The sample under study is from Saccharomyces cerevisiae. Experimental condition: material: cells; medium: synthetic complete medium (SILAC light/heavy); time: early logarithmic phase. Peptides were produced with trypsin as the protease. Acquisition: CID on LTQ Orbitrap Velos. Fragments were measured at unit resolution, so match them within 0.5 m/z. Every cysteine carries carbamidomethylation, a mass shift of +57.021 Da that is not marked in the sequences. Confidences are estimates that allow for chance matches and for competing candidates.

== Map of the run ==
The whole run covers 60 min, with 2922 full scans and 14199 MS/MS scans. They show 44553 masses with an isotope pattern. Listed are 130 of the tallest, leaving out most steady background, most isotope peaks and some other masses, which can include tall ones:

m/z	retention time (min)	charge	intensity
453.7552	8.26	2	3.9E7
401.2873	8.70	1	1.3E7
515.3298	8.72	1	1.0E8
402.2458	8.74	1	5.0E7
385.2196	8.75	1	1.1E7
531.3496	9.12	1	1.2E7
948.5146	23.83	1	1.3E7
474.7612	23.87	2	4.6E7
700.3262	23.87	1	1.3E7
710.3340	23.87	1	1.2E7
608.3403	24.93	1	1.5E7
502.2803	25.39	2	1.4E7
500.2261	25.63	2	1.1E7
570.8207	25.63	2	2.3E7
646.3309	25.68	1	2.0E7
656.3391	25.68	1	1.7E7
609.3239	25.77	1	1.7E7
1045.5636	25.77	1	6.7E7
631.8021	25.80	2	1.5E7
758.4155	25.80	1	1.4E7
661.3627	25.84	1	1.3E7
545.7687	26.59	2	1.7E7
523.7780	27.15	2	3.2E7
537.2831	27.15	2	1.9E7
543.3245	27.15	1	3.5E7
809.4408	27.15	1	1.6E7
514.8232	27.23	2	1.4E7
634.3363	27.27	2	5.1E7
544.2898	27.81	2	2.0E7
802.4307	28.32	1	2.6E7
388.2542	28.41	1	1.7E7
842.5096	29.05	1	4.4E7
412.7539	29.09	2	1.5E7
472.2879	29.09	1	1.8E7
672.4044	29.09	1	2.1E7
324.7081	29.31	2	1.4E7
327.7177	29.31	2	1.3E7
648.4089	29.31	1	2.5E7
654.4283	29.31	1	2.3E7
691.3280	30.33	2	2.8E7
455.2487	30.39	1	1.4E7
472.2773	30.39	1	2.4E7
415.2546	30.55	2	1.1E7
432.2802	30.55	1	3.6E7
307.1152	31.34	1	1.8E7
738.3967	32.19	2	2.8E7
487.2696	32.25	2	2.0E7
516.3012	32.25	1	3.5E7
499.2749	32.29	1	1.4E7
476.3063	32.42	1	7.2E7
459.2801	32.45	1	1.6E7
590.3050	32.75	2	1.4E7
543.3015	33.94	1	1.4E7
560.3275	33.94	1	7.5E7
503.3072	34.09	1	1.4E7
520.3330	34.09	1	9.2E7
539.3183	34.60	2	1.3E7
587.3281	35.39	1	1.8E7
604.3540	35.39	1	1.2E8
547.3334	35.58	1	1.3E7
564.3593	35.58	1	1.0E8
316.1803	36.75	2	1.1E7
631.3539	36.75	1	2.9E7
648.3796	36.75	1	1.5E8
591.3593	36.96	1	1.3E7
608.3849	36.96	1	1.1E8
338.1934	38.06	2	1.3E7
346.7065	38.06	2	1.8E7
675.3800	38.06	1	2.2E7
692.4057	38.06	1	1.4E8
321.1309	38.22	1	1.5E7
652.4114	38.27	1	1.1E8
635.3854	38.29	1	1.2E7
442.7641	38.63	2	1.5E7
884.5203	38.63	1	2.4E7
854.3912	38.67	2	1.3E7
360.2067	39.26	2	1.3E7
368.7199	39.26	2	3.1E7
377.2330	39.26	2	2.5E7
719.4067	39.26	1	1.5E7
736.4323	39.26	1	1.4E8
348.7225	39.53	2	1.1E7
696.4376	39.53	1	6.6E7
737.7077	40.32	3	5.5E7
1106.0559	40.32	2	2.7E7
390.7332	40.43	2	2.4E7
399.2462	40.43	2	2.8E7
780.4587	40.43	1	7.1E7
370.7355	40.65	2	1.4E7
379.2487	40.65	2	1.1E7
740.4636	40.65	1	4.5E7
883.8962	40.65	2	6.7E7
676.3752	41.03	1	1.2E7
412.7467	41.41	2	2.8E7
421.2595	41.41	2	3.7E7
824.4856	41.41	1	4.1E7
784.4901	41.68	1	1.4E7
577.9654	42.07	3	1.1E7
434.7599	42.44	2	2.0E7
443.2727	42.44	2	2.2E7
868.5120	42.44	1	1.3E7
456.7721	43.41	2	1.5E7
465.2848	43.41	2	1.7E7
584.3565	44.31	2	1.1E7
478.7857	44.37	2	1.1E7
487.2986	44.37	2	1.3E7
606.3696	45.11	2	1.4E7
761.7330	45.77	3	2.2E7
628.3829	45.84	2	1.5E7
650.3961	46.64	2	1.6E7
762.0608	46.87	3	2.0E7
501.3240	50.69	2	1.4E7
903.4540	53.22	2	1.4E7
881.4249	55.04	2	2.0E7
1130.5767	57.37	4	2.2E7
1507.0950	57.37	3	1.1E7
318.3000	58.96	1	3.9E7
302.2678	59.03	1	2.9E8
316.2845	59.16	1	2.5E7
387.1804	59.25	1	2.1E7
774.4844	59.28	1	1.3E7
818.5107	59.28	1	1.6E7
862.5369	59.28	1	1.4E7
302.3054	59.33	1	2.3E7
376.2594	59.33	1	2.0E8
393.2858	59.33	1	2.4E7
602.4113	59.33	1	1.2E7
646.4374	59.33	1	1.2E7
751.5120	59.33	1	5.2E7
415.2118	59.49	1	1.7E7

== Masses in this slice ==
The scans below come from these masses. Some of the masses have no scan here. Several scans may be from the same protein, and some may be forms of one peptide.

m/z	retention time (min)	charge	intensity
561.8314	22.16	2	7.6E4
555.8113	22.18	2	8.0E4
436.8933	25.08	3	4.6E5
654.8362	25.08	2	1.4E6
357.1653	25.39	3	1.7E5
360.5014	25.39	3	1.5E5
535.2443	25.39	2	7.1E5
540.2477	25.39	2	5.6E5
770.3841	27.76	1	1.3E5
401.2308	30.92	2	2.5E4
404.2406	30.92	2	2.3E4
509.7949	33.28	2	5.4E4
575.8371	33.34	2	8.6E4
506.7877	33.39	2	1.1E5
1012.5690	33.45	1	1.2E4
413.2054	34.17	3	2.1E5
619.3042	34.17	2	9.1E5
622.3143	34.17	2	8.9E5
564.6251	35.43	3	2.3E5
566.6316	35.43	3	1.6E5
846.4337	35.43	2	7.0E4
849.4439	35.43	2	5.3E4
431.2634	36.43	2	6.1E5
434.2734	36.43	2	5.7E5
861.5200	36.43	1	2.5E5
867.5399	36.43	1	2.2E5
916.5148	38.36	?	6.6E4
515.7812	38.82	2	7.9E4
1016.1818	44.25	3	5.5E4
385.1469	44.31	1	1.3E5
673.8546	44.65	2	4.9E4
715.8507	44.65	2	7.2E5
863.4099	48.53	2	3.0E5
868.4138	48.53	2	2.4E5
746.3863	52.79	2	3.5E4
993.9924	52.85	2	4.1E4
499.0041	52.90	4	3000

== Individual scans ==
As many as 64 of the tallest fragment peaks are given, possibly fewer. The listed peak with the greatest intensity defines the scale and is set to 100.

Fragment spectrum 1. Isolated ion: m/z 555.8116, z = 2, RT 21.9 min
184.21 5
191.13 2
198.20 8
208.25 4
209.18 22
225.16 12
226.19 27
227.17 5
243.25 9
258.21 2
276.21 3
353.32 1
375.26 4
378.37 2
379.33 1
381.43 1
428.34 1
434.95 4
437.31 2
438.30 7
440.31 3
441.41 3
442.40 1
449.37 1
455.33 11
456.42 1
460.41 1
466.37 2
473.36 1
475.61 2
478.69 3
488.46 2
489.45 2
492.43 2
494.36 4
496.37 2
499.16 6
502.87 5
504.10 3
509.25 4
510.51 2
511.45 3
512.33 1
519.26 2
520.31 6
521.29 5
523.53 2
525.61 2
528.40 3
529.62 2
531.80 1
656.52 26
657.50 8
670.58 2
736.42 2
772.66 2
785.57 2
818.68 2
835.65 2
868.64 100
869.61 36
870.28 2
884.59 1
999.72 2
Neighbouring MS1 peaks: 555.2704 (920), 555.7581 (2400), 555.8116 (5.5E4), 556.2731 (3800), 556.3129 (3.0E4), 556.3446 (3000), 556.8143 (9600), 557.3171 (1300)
Annotation: {"868.64": "y8", "869.61": "y8 iso1", "226.19": "b2-NH3", "656.52": "y6", "225.16": "b2-H2O", "455.33": "b4", "243.25": "b2", "657.50": "y6 iso1", "438.30": "b4-NH3", "434.95": "y8^2+", "375.26": "y3", "276.21": "y2", "736.42": "b7", "258.21": "y2-H2O", "835.65": "b8", "456.42": "b4 iso1"}
Sequence: NKPDPAIVEK (99%)

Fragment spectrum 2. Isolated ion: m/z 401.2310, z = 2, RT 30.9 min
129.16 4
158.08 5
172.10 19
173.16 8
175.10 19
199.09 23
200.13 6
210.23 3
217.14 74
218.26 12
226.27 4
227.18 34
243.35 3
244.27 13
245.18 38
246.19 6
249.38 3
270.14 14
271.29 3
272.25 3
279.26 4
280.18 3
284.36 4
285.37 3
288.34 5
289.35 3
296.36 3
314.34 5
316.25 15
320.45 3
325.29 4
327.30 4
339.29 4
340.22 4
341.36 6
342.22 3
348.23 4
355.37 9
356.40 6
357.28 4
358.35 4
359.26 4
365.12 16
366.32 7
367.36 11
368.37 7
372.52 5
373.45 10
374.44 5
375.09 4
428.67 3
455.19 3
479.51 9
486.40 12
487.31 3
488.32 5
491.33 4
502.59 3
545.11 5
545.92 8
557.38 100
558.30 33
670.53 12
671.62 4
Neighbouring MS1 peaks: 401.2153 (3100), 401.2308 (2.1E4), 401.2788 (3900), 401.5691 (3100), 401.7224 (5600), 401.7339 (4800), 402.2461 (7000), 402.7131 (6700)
Annotation: {"557.38": "y5", "217.14": "a2", "245.18": "b2", "227.18": "b2-H2O", "316.25": "b3", "244.27": "y2", "670.53": "y6", "486.40": "y4", "373.45": "y3", "355.37": "y3-H2O", "288.34": "a3", "226.27": "y2-H2O", "129.16": "y1-H2O", "671.62": "y6 iso1", "487.31": "y4 iso1"}
Sequence: MLALEPK (98%)

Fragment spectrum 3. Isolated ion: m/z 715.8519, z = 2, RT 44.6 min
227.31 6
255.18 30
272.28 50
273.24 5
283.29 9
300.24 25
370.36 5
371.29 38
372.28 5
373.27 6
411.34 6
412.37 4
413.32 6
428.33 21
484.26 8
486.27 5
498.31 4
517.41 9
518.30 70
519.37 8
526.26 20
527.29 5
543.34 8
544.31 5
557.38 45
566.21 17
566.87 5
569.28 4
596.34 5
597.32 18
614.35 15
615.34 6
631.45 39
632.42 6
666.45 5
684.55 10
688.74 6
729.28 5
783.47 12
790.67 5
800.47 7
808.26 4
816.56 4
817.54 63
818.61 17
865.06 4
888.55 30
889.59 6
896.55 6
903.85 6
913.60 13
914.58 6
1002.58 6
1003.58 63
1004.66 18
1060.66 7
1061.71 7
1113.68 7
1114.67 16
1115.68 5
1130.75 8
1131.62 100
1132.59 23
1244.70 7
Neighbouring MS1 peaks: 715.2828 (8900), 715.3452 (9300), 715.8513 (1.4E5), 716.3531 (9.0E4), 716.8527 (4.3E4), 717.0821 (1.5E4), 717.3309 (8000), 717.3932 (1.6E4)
Annotation: {"1131.62": "y10", "518.30": "y4", "817.54": "y7", "1003.58": "y9", "272.28": "a2", "557.38": "y10-H2O^2+", "631.45": "y5", "371.29": "y3", "888.55": "y8", "300.24": "b2", "1132.59": "y10 iso1", "428.33": "b3", "526.26": "b4-NH3", "1004.66": "y9 iso1", "597.32": "b5-NH3", "818.61": "y7 iso1", "1114.67": "y10-NH3", "614.35": "b5", "913.60": "b8", "783.47": "b7-NH3", "684.55": "y6-H2O", "519.37": "y4 iso1", "543.34": "b4", "1244.70": "y11", "1113.68": "y10-H2O", "1060.66": "b9", "914.58": "b8 iso1", "896.55": "b8-NH3", "411.34": "b3-NH3", "632.42": "y5 iso1", "615.34": "b5 iso1", "889.59": "y8 iso1", "596.34": "b5-H2O", "729.28": "b6", "1115.68": "y10-NH3 iso1", "527.29": "b4-NH3 iso1", "372.28": "y3 iso1"}
Sequence: WIQDADALFGER[Label:13C(6)15N(4)] (99%)

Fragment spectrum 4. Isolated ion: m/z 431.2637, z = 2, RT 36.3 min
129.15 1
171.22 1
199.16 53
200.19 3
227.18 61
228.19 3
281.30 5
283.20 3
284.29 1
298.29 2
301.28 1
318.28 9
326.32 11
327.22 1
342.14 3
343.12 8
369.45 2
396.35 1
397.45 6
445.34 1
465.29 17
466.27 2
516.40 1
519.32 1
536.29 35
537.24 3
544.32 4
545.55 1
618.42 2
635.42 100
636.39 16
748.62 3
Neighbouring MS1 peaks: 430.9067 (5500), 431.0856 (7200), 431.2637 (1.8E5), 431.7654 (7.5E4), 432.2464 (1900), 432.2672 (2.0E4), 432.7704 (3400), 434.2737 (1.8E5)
Annotation: {"635.42": "y6", "227.18": "b2", "199.16": "a2", "536.29": "y5", "465.29": "y4", "636.39": "y6 iso1", "326.32": "b3", "318.28": "y3", "397.45": "b4", "544.32": "b5", "537.24": "y5 iso1", "748.62": "y7", "369.45": "a4", "466.27": "y4 iso1"}
Sequence: LLVAFGNK (99%)

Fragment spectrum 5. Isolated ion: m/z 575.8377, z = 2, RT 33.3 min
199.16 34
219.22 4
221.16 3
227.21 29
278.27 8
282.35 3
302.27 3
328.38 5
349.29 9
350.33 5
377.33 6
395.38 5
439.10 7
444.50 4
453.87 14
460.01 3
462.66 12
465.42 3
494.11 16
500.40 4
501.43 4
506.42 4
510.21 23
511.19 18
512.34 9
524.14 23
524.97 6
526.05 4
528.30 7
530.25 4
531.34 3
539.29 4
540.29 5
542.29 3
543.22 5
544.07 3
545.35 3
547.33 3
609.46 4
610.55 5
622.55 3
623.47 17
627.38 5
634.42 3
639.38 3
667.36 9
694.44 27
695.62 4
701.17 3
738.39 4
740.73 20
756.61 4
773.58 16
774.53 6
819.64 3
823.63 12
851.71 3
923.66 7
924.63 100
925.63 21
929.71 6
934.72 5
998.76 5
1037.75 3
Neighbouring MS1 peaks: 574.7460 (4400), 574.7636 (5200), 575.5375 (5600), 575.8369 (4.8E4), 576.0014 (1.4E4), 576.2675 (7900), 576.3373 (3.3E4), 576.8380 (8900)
Annotation: {"924.63": "y8", "199.16": "a2", "227.21": "b2", "694.44": "y6", "510.21": "b5-H2O or y9-H2O^2+", "524.14": "y4", "925.63": "y8 iso1", "623.47": "y5", "453.87": "y8-H2O^2+", "462.66": "y8^2+", "823.63": "y7", "528.30": "b5", "524.97": "y4 iso1", "377.33": "y3-H2O", "395.38": "y3", "998.76": "b9", "328.38": "b3", "627.38": "b6", "756.61": "b7", "609.46": "b6-H2O", "695.62": "y6 iso1", "738.39": "b7-H2O", "1037.75": "y9", "282.35": "y2"}
Sequence: IITEAVEIEK[Label:13C(6)] (99%)

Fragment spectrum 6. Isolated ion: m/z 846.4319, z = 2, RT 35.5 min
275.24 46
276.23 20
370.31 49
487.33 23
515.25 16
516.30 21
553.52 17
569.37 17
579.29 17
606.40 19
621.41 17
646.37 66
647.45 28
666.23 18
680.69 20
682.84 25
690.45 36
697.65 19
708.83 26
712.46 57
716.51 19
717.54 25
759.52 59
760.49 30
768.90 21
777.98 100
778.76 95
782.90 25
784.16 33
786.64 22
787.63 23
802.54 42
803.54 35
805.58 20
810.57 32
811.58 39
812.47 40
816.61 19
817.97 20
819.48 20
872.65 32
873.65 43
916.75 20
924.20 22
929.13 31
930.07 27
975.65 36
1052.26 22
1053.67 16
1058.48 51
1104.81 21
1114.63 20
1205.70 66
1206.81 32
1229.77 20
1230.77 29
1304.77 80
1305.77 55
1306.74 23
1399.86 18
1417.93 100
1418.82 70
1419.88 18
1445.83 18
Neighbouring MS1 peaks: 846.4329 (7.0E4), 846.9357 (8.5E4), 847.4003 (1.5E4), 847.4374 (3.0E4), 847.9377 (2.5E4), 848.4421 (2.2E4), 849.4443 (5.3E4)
Annotation: {"777.98": "y13^2+", "1417.93": "y12", "1304.77": "y11", "1418.82": "y12 iso1", "1205.70": "y10", "1305.77": "y11 iso1", "370.31": "b3-H2O", "275.24": "b2", "975.65": "y8", "1206.81": "y10 iso1", "717.54": "y6 or b6", "487.33": "b4", "1399.86": "y12-H2O"}
Sequence: HHLVTEEELNELTK (99%)

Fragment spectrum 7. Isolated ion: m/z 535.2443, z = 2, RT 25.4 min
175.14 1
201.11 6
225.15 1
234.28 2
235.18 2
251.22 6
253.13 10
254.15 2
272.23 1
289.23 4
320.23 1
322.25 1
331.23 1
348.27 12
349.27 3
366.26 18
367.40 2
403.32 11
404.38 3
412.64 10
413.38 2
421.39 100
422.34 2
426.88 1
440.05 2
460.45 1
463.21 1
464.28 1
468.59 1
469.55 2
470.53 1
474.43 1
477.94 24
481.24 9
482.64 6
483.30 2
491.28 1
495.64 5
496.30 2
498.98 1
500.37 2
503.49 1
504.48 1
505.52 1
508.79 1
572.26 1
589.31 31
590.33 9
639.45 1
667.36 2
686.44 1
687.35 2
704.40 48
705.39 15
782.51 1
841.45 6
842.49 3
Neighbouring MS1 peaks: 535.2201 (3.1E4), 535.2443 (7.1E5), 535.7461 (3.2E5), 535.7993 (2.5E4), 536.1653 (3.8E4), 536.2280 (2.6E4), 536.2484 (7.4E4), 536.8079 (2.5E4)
Annotation: {"421.39": "y6^2+", "704.40": "y5", "589.31": "y4", "477.94": "y7^2+", "366.26": "b3", "705.39": "y5 iso1", "348.27": "b3-H2O", "403.32": "y3", "590.33": "y4 iso1", "481.24": "b4", "841.45": "y6", "201.11": "a2", "289.23": "y2", "842.49": "y6 iso1", "404.38": "y3 iso1", "667.36": "b5", "687.35": "y5-NH3", "367.40": "b3 iso1"}
Sequence: DIHDWNNR (99%)

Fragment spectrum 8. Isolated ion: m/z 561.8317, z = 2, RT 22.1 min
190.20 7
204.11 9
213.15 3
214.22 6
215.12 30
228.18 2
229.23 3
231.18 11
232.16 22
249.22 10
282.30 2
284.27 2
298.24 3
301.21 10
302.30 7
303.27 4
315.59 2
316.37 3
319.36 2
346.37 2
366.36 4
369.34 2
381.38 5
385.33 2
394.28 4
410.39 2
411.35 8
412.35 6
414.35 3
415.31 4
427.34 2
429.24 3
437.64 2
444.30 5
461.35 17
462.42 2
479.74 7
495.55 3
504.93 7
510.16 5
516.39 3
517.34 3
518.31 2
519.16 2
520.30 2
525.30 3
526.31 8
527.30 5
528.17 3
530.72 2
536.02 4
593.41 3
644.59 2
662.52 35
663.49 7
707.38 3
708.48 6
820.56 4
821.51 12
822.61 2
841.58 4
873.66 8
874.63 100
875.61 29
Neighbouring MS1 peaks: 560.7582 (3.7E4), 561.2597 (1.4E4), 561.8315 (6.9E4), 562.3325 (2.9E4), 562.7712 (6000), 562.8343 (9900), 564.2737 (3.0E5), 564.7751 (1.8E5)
Annotation: {"874.63": "y8", "662.52": "y6", "875.61": "y8 iso1", "232.16": "b2-NH3", "461.35": "b4", "231.18": "b2-H2O", "249.22": "b2", "663.49": "y6 iso1", "444.30": "b4-NH3", "381.38": "y3", "841.58": "b8", "462.42": "b4 iso1", "346.37": "b3", "282.30": "y2"}
Sequence: NK[Label:13C(6)]PDPAIVEK[Label:13C(6)] (99%)

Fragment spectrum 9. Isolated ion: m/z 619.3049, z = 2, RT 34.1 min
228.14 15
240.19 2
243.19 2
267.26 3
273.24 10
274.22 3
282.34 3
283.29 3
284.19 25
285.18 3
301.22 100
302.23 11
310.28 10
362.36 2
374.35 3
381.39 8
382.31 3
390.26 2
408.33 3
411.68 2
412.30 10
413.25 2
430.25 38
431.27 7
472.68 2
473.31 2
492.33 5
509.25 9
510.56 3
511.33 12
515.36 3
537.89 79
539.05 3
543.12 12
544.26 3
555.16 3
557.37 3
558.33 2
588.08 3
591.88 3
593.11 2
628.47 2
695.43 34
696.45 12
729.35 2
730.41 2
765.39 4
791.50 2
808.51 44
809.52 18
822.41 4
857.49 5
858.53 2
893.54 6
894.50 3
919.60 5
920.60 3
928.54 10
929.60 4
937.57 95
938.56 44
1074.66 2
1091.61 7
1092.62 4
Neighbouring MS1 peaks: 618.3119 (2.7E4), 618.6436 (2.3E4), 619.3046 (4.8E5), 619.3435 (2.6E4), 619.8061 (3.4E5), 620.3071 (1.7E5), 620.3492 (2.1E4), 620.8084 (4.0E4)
Annotation: {"301.22": "b2", "937.57": "y7", "537.89": "y8^2+", "808.51": "y6", "938.56": "y7 iso1", "430.25": "b3", "695.43": "y5", "284.19": "b2-NH3", "809.52": "y6 iso1", "696.45": "y5 iso1", "273.24": "a2", "412.30": "b3-H2O", "928.54": "b7", "310.28": "y2", "509.25": "y4", "381.39": "y3", "431.27": "b3 iso1", "1091.61": "b8", "919.60": "y7-H2O", "857.49": "b6", "492.33": "y4-NH3", "929.60": "b7 iso1", "1092.62": "b8 iso1", "515.36": "a4", "283.29": "b2-H2O", "791.50": "y6-NH3", "858.53": "b6 iso1", "1074.66": "y8", "729.35": "b5"}
Sequence: YHEIWQAYK (99%)

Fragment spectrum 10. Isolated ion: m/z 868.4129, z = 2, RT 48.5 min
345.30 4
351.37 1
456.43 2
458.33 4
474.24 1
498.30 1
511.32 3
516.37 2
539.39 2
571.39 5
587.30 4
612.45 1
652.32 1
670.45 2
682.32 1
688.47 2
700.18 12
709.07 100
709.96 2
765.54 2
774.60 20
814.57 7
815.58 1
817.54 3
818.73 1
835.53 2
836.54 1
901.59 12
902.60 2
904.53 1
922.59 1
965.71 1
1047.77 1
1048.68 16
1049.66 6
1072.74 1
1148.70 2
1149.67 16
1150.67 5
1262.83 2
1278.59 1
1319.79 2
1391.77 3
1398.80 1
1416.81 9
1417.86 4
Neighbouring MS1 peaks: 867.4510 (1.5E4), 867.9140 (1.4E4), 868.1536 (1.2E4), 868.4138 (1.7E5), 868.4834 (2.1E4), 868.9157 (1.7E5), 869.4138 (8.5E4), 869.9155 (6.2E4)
Annotation: {"709.07": "y12^2+", "774.60": "y13^2+", "1149.67": "y9", "1048.68": "y8", "700.18": "y12-H2O^2+", "901.59": "y7", "1416.81": "y12", "814.57": "y6", "1049.66": "y8 iso1", "1150.67": "y9 iso1", "571.39": "y4", "587.30": "b6", "1417.86": "y12 iso1", "345.30": "y2", "458.33": "y3", "817.54": "b8-H2O", "1391.77": "b13", "1148.70": "b11-NH3", "835.53": "b8", "1262.83": "y10", "902.60": "y7 iso1", "670.45": "b7-H2O", "688.47": "b7", "815.58": "y6 iso1", "904.53": "b9-H2O", "818.73": "b8-H2O iso1", "836.54": "b8 iso1"}
Sequence: GMMPGLTFSNELICR[Label:13C(6)15N(4)] (99%)

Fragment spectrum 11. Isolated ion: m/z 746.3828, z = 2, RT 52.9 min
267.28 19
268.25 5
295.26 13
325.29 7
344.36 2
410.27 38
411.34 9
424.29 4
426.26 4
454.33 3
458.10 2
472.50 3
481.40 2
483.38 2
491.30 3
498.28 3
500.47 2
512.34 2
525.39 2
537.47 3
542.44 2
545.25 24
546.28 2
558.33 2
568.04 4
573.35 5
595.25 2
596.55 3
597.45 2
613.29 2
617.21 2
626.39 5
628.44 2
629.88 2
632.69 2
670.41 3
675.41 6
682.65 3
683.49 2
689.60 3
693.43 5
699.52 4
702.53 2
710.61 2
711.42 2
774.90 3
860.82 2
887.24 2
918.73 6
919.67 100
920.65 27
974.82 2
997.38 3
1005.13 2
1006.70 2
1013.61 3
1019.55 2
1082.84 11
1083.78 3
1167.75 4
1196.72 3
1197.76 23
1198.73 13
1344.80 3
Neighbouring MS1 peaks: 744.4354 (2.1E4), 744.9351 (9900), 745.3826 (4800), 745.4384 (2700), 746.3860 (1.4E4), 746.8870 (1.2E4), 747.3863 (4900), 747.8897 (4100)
Annotation: {"919.67": "y8", "410.27": "b3", "920.65": "y8 iso1", "545.25": "a4", "1197.76": "y10", "267.28": "a2", "1198.73": "y10 iso1", "295.26": "b2", "1082.84": "y9", "411.34": "b3 iso1", "325.29": "y3", "268.25": "y2", "573.35": "b4", "424.29": "y4", "1167.75": "b9", "1196.72": "a10", "1344.80": "y11", "537.47": "y5", "1083.78": "y9 iso1", "670.41": "b5"}
Sequence: FFDYPVWLVGDK[Label:13C(6)] (99%)

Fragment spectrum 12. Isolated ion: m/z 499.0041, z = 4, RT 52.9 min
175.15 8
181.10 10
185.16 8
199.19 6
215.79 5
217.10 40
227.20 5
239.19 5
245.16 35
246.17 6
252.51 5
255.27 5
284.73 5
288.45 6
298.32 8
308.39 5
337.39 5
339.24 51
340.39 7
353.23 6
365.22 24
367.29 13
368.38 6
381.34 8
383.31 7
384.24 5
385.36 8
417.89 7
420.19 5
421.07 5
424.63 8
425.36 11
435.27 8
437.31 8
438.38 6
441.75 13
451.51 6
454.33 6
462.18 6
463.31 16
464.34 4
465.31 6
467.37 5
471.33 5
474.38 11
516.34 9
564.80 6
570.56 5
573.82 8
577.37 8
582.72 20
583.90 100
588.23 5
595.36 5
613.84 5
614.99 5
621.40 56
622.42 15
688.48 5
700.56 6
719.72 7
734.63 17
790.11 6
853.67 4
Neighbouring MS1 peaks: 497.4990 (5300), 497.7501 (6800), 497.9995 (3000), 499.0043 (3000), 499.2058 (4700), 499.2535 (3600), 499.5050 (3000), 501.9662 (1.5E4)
Annotation: {"583.90": "y15^3+", "621.40": "y5", "217.10": "a2", "245.16": "b2", "734.63": "y6", "622.42": "y5 iso1", "474.38": "y4", "573.82": "b10^2+", "790.11": "y13^2+"}
Sequence: DEGLHTDFACLLFAHLK[Label:13C(6)] (98%)

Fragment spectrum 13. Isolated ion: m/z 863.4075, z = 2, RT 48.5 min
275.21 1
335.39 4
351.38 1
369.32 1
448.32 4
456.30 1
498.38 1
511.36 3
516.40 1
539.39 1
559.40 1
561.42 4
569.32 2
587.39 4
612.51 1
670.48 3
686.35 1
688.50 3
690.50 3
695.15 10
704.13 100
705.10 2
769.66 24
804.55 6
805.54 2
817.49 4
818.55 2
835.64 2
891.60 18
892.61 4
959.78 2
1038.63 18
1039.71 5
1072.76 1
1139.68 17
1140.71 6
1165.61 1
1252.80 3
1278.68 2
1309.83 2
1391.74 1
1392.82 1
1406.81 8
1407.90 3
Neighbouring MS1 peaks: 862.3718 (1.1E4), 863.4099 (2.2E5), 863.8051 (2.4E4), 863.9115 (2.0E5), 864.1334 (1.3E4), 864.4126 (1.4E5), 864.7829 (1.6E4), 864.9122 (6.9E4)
Against scan 10, the neutral mass is about 10.01 Da lighter. The peaks in common include that scan's b6 and b7. Shifted by that mass: scan 10's y2 to 335.39, y3 to 448.32, y4 to 561.42, y6 to 804.55, y7 to 891.60.
Annotation: {"704.13": "y12^2+", "769.66": "y13^2+", "1038.63": "y8", "891.60": "y7", "1139.68": "y9", "695.15": "y12-H2O^2+", "1406.81": "y12", "1140.71": "y9 iso1", "804.55": "y6", "1039.71": "y8 iso1", "561.42": "y4", "587.39": "b6", "448.32": "y3", "335.39": "y2", "817.49": "b8-H2O", "892.61": "y7 iso1", "1407.90": "y12 iso1", "670.48": "b7-H2O", "690.50": "y5", "688.50": "b7", "1252.80": "y10", "805.54": "y6 iso1", "1309.83": "y11", "1278.68": "b12", "818.55": "b8-H2O iso1", "456.30": "b5-H2O", "1165.61": "b11"}
Sequence: GMMPGLTFSNELICR (99%)

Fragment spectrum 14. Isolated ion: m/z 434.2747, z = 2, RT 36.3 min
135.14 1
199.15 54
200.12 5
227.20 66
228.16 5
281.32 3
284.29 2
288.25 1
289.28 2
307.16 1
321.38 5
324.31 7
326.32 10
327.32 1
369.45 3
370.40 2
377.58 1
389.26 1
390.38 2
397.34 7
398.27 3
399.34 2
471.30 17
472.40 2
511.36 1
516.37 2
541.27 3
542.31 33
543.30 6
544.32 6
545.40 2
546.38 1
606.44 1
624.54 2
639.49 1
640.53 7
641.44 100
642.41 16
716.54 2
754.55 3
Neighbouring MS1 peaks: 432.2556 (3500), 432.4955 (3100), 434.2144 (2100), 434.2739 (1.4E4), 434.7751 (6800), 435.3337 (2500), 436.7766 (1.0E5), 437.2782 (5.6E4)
Against scan 4, the neutral mass is about 6.02 Da heavier. Shared peaks include scan 4's b2, b3 and b4. Shifted by that mass: that scan's y3 to 324.31, y4 to 471.30, y5 to 542.31, y6 to 641.44, y7 to 754.55.
Annotation: {"641.44": "y6", "227.20": "b2", "199.15": "a2", "542.31": "y5", "471.30": "y4", "642.41": "y6 iso1", "326.32": "b3", "324.31": "y3", "397.34": "b4", "543.30": "y5 iso1", "321.38": "y6^2+", "754.55": "y7", "472.40": "y4 iso1"}
Sequence: LLVAFGNK[Label:13C(6)] (99%)

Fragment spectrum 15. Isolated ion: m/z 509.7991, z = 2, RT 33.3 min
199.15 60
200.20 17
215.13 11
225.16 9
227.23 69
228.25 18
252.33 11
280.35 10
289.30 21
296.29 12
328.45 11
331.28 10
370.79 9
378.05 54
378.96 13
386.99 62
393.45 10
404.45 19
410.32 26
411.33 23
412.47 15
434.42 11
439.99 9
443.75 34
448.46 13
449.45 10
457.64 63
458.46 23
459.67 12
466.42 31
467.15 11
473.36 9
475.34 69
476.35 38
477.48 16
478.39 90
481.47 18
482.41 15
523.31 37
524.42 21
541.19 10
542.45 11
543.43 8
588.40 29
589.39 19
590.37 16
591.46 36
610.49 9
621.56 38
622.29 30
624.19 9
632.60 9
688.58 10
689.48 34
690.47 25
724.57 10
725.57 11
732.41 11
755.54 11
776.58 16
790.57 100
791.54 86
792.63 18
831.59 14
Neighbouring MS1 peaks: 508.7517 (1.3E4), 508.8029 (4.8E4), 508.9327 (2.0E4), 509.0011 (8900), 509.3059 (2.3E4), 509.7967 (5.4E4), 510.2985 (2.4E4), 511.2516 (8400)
Annotation: {"478.39": "y4", "523.31": "b5-H2O", "591.46": "y5", "776.58": "y7", "296.29": "b3-H2O or y5^2+", "252.33": "y2", "215.13": "a2", "541.19": "b5", "225.16": "b2-H2O"}
Sequence: EIANLPEVK[Label:13C(6)] (95%)

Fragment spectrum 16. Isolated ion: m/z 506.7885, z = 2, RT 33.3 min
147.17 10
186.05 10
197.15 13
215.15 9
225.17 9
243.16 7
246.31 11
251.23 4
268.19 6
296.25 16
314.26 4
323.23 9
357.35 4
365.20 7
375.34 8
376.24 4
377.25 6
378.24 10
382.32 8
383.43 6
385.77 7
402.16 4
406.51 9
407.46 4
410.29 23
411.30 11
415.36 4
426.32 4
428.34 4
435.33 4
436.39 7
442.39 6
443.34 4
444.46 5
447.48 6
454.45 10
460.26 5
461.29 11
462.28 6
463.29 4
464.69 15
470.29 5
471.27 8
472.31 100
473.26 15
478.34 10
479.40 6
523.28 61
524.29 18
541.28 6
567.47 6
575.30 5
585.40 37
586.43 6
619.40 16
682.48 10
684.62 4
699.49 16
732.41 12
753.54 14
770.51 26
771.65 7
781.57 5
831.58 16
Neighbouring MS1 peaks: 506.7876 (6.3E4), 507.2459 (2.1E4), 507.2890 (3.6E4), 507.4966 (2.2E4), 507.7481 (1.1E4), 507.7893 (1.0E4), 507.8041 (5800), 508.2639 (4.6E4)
Relative to scan 15, the neutral mass is about 6.02 Da lighter. The peaks in common include scan 15's b5. Moved by the same mass: that scan's y2 to 246.31, y4 to 472.31, y5 to 585.40, y7 to 770.51.
Annotation: {"472.31": "y4", "523.28": "b5-H2O", "585.40": "y5", "770.51": "y7", "410.29": "b4-H2O", "699.49": "y6", "296.25": "b3-H2O", "473.26": "y4 iso1", "246.31": "y2", "147.17": "y1", "682.48": "y6-NH3", "225.17": "b2-H2O", "215.15": "a2", "375.34": "y3", "243.16": "b2", "771.65": "y7 iso1", "385.77": "y7^2+", "541.28": "b5", "567.47": "y5-H2O", "442.39": "y8^2+", "586.43": "y5 iso1", "357.35": "y3-H2O", "428.34": "b4", "314.26": "b3"}
Sequence: EIANLPEVK (99%)

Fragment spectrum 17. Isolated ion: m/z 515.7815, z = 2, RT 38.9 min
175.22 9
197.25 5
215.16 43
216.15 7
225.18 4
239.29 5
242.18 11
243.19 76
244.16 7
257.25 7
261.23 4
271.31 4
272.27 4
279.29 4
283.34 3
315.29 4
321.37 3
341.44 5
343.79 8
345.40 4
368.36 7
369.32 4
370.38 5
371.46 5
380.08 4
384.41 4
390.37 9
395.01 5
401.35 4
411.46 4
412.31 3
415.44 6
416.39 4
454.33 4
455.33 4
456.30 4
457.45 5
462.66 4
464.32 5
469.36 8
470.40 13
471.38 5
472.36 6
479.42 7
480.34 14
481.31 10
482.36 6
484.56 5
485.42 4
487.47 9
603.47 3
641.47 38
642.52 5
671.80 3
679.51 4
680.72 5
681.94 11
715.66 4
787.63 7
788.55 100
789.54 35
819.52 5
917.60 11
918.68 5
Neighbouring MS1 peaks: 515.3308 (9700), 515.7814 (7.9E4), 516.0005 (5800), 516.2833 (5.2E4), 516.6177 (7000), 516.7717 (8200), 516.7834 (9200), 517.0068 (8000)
Annotation: {"788.55": "y6", "243.19": "b2", "215.16": "a2", "641.47": "y5", "789.54": "y6 iso1", "917.60": "y7", "390.37": "b3", "487.47": "b4", "469.36": "b4-H2O", "415.44": "y3", "642.52": "y5 iso1", "918.68": "y7 iso1", "225.18": "b2-H2O"}
Sequence: IEFPEVYK[Label:13C(6)] (98%)

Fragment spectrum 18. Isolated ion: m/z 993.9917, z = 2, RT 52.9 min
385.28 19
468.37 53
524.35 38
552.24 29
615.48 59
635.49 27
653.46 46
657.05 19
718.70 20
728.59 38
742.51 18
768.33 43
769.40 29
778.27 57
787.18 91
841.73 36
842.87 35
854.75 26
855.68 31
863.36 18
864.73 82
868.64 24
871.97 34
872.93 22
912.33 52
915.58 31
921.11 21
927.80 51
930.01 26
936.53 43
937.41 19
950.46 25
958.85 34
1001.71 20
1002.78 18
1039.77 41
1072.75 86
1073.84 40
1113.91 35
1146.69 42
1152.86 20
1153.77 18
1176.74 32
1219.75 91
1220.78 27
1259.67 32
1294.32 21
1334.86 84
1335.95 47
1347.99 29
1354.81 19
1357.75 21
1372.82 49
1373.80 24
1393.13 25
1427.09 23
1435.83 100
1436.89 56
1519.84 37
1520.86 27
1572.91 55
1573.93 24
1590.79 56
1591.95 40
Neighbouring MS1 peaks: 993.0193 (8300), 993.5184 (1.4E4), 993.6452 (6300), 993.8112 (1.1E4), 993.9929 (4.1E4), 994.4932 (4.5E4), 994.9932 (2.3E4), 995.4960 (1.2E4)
Against scan 12, this peptide measures about 6.02 Da lighter. Shifted by that mass, divided by the ion's charge: scan 12's y4 to 468.37, y5 to 615.48, y6 to 728.59, y13^2+ to 787.18.
Annotation: {"1435.83": "y12", "1219.75": "y10", "787.18": "y13^2+", "1072.75": "y9", "1334.86": "y11", "864.73": "b15^2+", "615.48": "y5", "1436.89": "y12 iso1", "1590.79": "b14", "1572.91": "y13", "468.37": "y4", "1372.82": "b12", "1335.95": "y11 iso1", "653.46": "b6", "936.53": "y16^2+", "768.33": "b7", "1146.69": "b10", "1591.95": "b14 iso1", "1073.84": "y9 iso1", "524.35": "a5", "728.59": "y6", "1519.84": "b13", "841.73": "y7", "1259.67": "b11", "915.58": "b8", "552.24": "b5", "1520.86": "b13 iso1", "1220.78": "y10 iso1", "635.49": "b6-H2O", "1373.80": "b12 iso1", "1573.93": "y13 iso1", "921.11": "b16^2+", "718.70": "y12^2+", "1001.71": "y8", "1354.81": "b12-H2O"}
Sequence: DEGLHTDFACLLFAHLK (99%)

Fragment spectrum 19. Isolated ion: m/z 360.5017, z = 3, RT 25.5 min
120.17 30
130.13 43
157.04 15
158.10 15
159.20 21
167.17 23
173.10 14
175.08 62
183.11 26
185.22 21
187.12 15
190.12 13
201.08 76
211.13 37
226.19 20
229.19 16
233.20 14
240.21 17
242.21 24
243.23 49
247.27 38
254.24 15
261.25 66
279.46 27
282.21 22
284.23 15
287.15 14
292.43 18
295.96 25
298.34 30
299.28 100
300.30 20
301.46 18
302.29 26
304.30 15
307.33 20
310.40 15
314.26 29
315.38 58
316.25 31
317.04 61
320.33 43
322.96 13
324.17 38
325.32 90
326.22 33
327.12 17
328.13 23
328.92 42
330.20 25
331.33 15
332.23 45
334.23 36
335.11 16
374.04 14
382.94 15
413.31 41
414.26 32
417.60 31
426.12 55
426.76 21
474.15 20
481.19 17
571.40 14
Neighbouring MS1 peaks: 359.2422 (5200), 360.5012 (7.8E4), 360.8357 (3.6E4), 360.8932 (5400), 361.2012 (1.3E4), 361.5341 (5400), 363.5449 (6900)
Against scan 7, this peptide measures about 10.01 Da heavier. The peaks in common include that scan's b4. Moved by the same mass, divided by the ion's charge: scan 7's y2 to 299.28, y3 to 413.31, y6^2+ to 426.12.
Annotation: {"299.28": "y2", "201.08": "a2", "426.12": "y6^2+", "413.31": "y3", "334.23": "b5^2+", "185.22": "y1", "159.20": "imm(W)", "481.19": "b4", "229.19": "b2"}
Sequence: DIHDWNNR[Label:13C(6)15N(4)] (99%)

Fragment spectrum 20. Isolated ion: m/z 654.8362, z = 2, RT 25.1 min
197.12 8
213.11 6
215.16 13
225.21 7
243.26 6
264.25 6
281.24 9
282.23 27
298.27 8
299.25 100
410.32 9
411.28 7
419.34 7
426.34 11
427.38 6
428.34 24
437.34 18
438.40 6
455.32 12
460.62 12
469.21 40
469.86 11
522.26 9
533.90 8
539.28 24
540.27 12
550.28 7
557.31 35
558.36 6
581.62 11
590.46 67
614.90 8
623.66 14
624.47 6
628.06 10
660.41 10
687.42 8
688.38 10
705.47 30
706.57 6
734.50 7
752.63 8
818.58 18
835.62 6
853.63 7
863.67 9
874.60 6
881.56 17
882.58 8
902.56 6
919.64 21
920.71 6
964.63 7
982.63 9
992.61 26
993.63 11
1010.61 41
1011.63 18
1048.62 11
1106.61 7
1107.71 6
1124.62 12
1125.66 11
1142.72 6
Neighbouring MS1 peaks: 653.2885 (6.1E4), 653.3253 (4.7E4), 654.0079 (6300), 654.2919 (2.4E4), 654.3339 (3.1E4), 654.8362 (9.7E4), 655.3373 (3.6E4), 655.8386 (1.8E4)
Annotation: {"299.25": "y2", "590.46": "y9^2+", "1010.61": "b8", "469.21": "y7^2+", "557.31": "y4", "705.47": "y5-H2O", "282.23": "y2-NH3", "992.61": "b8-H2O", "539.28": "y4-H2O", "428.34": "y3", "1011.63": "b8 iso1", "881.56": "b7", "215.16": "a2", "455.32": "b4-H2O", "1124.62": "b9", "1048.62": "y8-H2O", "993.63": "b8-H2O iso1", "410.32": "y3-H2O", "982.63": "a8", "281.24": "y2-H2O", "752.63": "b6", "533.90": "y8^2+", "882.58": "b7 iso1", "734.50": "b6-H2O", "1106.61": "b9-H2O", "225.21": "b2-H2O", "853.63": "a7", "706.57": "y5-H2O iso1", "243.26": "b2"}
Sequence: ELETLR[Label:13C(6)15N(4)]EENR[Label:13C(6)15N(4)] (99%)

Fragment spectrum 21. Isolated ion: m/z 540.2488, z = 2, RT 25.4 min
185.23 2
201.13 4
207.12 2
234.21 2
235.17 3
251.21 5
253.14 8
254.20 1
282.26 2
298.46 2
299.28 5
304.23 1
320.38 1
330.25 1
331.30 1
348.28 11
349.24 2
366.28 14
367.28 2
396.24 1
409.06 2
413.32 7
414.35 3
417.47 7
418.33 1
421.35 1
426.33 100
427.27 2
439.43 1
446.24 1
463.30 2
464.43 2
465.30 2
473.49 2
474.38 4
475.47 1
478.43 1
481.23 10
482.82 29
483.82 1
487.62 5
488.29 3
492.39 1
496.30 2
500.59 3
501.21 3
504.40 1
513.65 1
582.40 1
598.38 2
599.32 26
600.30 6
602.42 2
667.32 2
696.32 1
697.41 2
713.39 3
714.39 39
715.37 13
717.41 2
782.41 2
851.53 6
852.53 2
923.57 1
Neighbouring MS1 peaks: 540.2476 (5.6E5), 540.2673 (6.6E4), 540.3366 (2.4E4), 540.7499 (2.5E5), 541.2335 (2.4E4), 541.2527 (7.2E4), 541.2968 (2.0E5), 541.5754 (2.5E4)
The same neutral mass as scan 19, in a different charge state and at about the same time. Recurring here: that scan's b4, y1, y2, y3 and y6^2+.
Annotation: {"426.33": "y6^2+", "714.39": "y5", "482.82": "y7^2+", "599.32": "y4", "366.28": "b3", "715.37": "y5 iso1", "348.28": "b3-H2O", "481.23": "b4", "413.32": "y3", "600.30": "y4 iso1", "851.53": "y6", "299.28": "y2", "201.13": "a2", "367.28": "b3 iso1", "667.32": "b5", "852.53": "y6 iso1", "185.23": "y1", "697.41": "y5-NH3"}
Sequence: DIHDWNNR[Label:13C(6)15N(4)] (99%)

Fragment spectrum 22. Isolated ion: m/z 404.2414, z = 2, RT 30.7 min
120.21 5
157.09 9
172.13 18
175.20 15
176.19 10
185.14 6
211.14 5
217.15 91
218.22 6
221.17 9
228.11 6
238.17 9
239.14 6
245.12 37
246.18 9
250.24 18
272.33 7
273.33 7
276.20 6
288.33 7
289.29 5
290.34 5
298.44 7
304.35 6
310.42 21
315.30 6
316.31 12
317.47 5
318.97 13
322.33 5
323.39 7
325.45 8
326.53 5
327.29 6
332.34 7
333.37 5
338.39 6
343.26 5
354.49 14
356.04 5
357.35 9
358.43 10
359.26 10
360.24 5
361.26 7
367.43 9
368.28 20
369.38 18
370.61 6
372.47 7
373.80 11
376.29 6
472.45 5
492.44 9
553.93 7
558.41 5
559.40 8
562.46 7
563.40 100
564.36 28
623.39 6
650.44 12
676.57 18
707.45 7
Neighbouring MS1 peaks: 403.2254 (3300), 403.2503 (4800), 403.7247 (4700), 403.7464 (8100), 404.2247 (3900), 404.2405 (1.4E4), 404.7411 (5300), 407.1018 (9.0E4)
Against scan 2, this peptide measures about 6.02 Da heavier. Recurring here: scan 2's b2 and b3. Shifted by that mass: that scan's y2 to 250.24, y4 to 492.44, y5 to 563.40, y6 to 676.57.
Annotation: {"563.40": "y5", "217.15": "a2", "245.12": "b2", "564.36": "y5 iso1", "676.57": "y6", "250.24": "y2", "316.31": "b3", "492.44": "y4", "361.26": "y3-H2O", "288.33": "a3", "558.41": "b5"}
Sequence: MLALEPK[Label:13C(6)] (90%)

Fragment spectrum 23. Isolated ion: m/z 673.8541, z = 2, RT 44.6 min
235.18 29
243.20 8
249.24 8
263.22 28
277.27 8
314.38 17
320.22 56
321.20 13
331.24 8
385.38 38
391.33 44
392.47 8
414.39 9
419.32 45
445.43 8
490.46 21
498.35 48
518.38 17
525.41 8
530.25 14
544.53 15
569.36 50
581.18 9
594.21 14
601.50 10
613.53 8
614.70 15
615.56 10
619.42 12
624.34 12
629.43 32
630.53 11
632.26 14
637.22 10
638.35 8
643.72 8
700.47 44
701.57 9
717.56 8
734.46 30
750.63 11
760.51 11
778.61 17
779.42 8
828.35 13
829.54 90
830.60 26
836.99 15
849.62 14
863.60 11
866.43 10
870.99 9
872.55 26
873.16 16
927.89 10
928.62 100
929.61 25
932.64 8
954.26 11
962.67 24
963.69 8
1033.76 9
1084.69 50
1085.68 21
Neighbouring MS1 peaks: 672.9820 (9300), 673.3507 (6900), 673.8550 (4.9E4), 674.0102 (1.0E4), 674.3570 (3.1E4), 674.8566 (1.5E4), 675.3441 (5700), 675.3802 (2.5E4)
Annotation: {"928.62": "y8", "829.54": "y7", "320.22": "b3", "1084.69": "y10", "569.36": "y5", "498.35": "y4", "419.32": "b4", "700.47": "y6", "391.33": "a4", "385.38": "y3", "629.43": "b6-H2O", "235.18": "a2", "263.22": "b2", "830.60": "y7 iso1", "929.61": "y8 iso1", "962.67": "b9", "490.46": "a5", "1085.68": "y10 iso1", "778.61": "b7", "518.38": "b5", "314.38": "y2", "849.62": "b8", "619.42": "a6", "630.53": "b6-H2O iso1", "760.51": "b7-H2O", "701.57": "y6 iso1", "1033.76": "b10", "963.69": "b9 iso1", "779.42": "b7 iso1"}
Sequence: VYGVVEMALAER[Label:13C(6)15N(4)] (99%)

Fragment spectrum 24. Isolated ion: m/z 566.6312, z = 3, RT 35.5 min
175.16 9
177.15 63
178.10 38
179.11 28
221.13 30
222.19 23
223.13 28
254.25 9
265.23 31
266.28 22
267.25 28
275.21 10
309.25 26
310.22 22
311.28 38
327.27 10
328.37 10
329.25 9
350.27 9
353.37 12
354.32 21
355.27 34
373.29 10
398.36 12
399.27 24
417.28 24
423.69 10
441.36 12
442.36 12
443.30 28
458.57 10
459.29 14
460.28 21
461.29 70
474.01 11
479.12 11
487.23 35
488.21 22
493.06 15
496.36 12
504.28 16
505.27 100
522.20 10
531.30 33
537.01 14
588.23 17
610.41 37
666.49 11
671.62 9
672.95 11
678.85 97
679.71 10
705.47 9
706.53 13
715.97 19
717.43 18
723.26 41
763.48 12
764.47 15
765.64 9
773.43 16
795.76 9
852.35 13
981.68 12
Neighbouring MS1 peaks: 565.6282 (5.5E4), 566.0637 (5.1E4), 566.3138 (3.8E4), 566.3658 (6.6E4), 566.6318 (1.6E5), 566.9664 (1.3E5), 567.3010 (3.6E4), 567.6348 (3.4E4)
Annotation: {"723.26": "y6", "610.41": "y5", "487.23": "b4", "717.43": "b6", "588.23": "b5", "773.43": "b13^2+", "852.35": "y7", "496.36": "y4", "666.49": "b11^2+", "423.69": "b7^2+", "275.21": "b2", "254.25": "y2"}
Sequence: HHLVTEEELNELTK[Label:13C(6)] (99%)

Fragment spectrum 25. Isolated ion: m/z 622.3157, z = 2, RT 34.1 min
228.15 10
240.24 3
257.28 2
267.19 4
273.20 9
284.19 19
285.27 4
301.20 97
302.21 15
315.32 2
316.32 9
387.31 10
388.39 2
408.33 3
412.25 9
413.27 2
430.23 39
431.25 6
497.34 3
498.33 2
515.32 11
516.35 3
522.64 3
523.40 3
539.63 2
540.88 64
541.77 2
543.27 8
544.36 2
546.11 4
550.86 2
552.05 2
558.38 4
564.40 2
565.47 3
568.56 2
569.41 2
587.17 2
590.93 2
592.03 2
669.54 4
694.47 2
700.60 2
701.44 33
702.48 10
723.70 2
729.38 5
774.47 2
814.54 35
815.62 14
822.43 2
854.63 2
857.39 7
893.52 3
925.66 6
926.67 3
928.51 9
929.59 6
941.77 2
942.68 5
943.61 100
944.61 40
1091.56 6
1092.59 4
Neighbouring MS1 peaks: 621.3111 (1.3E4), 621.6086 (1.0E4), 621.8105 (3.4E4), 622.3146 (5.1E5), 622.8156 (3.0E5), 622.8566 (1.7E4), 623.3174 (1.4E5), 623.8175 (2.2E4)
Relative to scan 9, this peptide measures about 6.02 Da heavier. The peaks in common include scan 9's b2, b3, b5, b6, b7 and b8. Moved by the same mass: scan 9's y2 to 316.32, y3 to 387.31, y4 to 515.32, y5 to 701.44, y6 to 814.54.
Annotation: {"943.61": "y7", "301.20": "b2", "540.88": "y8^2+", "944.61": "y7 iso1", "430.23": "b3", "814.54": "y6", "701.44": "y5", "284.19": "b2-NH3", "815.62": "y6 iso1", "515.32": "y4", "387.31": "y3", "702.48": "y5 iso1", "928.51": "b7", "316.32": "y2", "412.25": "b3-H2O", "273.20": "a2", "543.27": "b4", "857.39": "b6", "431.25": "b3 iso1", "1091.56": "b8", "929.59": "b7 iso1", "729.38": "b5", "1092.59": "b8 iso1", "516.35": "y4 iso1", "497.34": "y4-H2O", "413.27": "b3-H2O iso1", "544.36": "b4 iso1", "388.39": "y3 iso1"}
Sequence: YHEIWQAYK[Label:13C(6)] (99%)

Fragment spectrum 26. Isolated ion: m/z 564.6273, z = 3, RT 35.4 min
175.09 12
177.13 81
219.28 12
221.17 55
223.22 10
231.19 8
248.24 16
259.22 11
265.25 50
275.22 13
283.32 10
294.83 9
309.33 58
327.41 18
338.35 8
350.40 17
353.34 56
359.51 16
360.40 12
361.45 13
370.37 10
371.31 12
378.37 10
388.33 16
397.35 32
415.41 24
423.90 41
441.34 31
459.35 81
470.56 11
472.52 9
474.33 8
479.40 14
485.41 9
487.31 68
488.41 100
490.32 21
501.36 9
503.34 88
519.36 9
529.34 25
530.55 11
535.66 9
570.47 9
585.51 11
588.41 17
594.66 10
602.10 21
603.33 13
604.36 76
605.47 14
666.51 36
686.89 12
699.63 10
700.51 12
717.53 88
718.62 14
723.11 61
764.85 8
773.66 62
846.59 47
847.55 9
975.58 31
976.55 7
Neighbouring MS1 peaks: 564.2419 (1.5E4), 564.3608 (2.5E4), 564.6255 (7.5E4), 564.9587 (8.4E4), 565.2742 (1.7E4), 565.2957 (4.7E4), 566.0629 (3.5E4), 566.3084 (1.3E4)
Relative to scan 24, this peptide measures about 6.01 Da lighter. The peaks in common include scan 24's b2, b4, b5, b11^2+ and b13^2+. Moved by the same mass: that scan's y2 to 248.24, y4 to 490.32, y5 to 604.36, y6 to 717.53.
Annotation: {"488.41": "y8^2+ or b8^2+", "717.53": "y6", "604.36": "y5", "487.31": "b4", "773.66": "b13^2+", "723.11": "b12^2+", "846.59": "y7 or b7", "423.90": "y7^2+ or b7^2+", "666.51": "b11^2+", "975.58": "y8 or b8", "490.32": "y4", "602.10": "b10^2+", "588.41": "b5", "248.24": "y2", "359.51": "b6^2+ or y6^2+", "388.33": "b3", "718.62": "y6 iso1", "479.40": "b8-H2O^2+ or y8-H2O^2+", "605.47": "y5 iso1", "275.22": "b2", "361.45": "y3", "370.37": "b3-H2O", "294.83": "b5^2+", "519.36": "y13^3+", "570.47": "b5-H2O", "231.19": "y2-NH3"}
Sequence: HHLVTEEELNELTK (99%)

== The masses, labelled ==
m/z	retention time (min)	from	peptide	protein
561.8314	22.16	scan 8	NK[Label:13C(6)]PDPAIVEK[Label:13C(6)]	RNR2
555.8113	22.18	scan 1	NKPDPAIVEK	RNR2
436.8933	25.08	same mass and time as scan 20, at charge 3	ELETLR[Label:13C(6)15N(4)]EENR[Label:13C(6)15N(4)]	RNR2
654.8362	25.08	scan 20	ELETLR[Label:13C(6)15N(4)]EENR[Label:13C(6)15N(4)]	RNR2
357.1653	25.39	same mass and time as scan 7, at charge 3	DIHDWNNR	RNR2
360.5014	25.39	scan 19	DIHDWNNR[Label:13C(6)15N(4)]	RNR2
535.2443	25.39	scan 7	DIHDWNNR	RNR2
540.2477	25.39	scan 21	DIHDWNNR[Label:13C(6)15N(4)]	RNR2
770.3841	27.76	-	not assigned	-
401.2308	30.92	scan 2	MLALEPK	RTK1
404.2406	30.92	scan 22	MLALEPK[Label:13C(6)]	RTK1
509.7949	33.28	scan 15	EIANLPEVK[Label:13C(6)]	RNR4
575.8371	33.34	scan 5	IITEAVEIEK[Label:13C(6)]	RNR4
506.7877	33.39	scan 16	EIANLPEVK	RNR4
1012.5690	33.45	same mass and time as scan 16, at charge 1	EIANLPEVK	RNR4
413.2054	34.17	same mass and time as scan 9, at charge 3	YHEIWQAYK	RNR2
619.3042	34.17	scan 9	YHEIWQAYK	RNR2
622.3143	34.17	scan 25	YHEIWQAYK[Label:13C(6)]	RNR2
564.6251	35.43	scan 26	HHLVTEEELNELTK	RTK1
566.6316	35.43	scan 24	HHLVTEEELNELTK[Label:13C(6)]	RTK1
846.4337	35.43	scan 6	HHLVTEEELNELTK	RTK1
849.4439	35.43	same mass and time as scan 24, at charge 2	HHLVTEEELNELTK[Label:13C(6)]	RTK1
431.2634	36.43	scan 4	LLVAFGNK	RNR2
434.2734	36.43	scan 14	LLVAFGNK[Label:13C(6)]	RNR2
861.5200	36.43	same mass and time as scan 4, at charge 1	LLVAFGNK	RNR2
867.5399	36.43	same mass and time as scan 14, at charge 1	LLVAFGNK[Label:13C(6)]	RNR2
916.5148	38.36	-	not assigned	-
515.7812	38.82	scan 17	IEFPEVYK[Label:13C(6)]	URE2
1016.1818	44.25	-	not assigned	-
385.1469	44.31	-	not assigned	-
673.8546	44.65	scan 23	VYGVVEMALAER[Label:13C(6)15N(4)]	URE2
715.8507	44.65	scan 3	WIQDADALFGER[Label:13C(6)15N(4)]	RNR2
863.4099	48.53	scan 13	GMMPGLTFSNELICR	RNR2
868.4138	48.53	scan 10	GMMPGLTFSNELICR[Label:13C(6)15N(4)]	RNR2
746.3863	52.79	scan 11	FFDYPVWLVGDK[Label:13C(6)]	URE2
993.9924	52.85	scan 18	DEGLHTDFACLLFAHLK	RNR2
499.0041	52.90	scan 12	DEGLHTDFACLLFAHLK[Label:13C(6)]	RNR2

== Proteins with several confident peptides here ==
- Scans 1, 3, 4, 7, 8, 9, 10, 12, 13, 14, 18, 19, 20, 21 and 25: 8 peptides of Ribonucleoside-diphosphate reductase small chain 1 (RNR2, P09938). These scans cover residues 29-38, 93-101, 118-125, 220-231, 257-298 and 338-345 of its 399 residues.
- Scans 2, 6, 22, 24 and 26: 2 peptides of Probable serine/threonine-protein kinase RTK1 (RTK1, Q12100). These scans cover residues 555-561 and 599-612 of its 620 residues.
- Scans 5, 15 and 16: 2 peptides of Ribonucleoside-diphosphate reductase small chain 2 (RNR4, P49723). These scans cover residues 150-158 and 246-255 of its 345 residues.
- Scans 11, 17 and 23: 3 peptides of Transcriptional regulator URE2 (URE2, P23202). These scans cover residues 255-266, 294-305 and 329-336 of its 354 residues.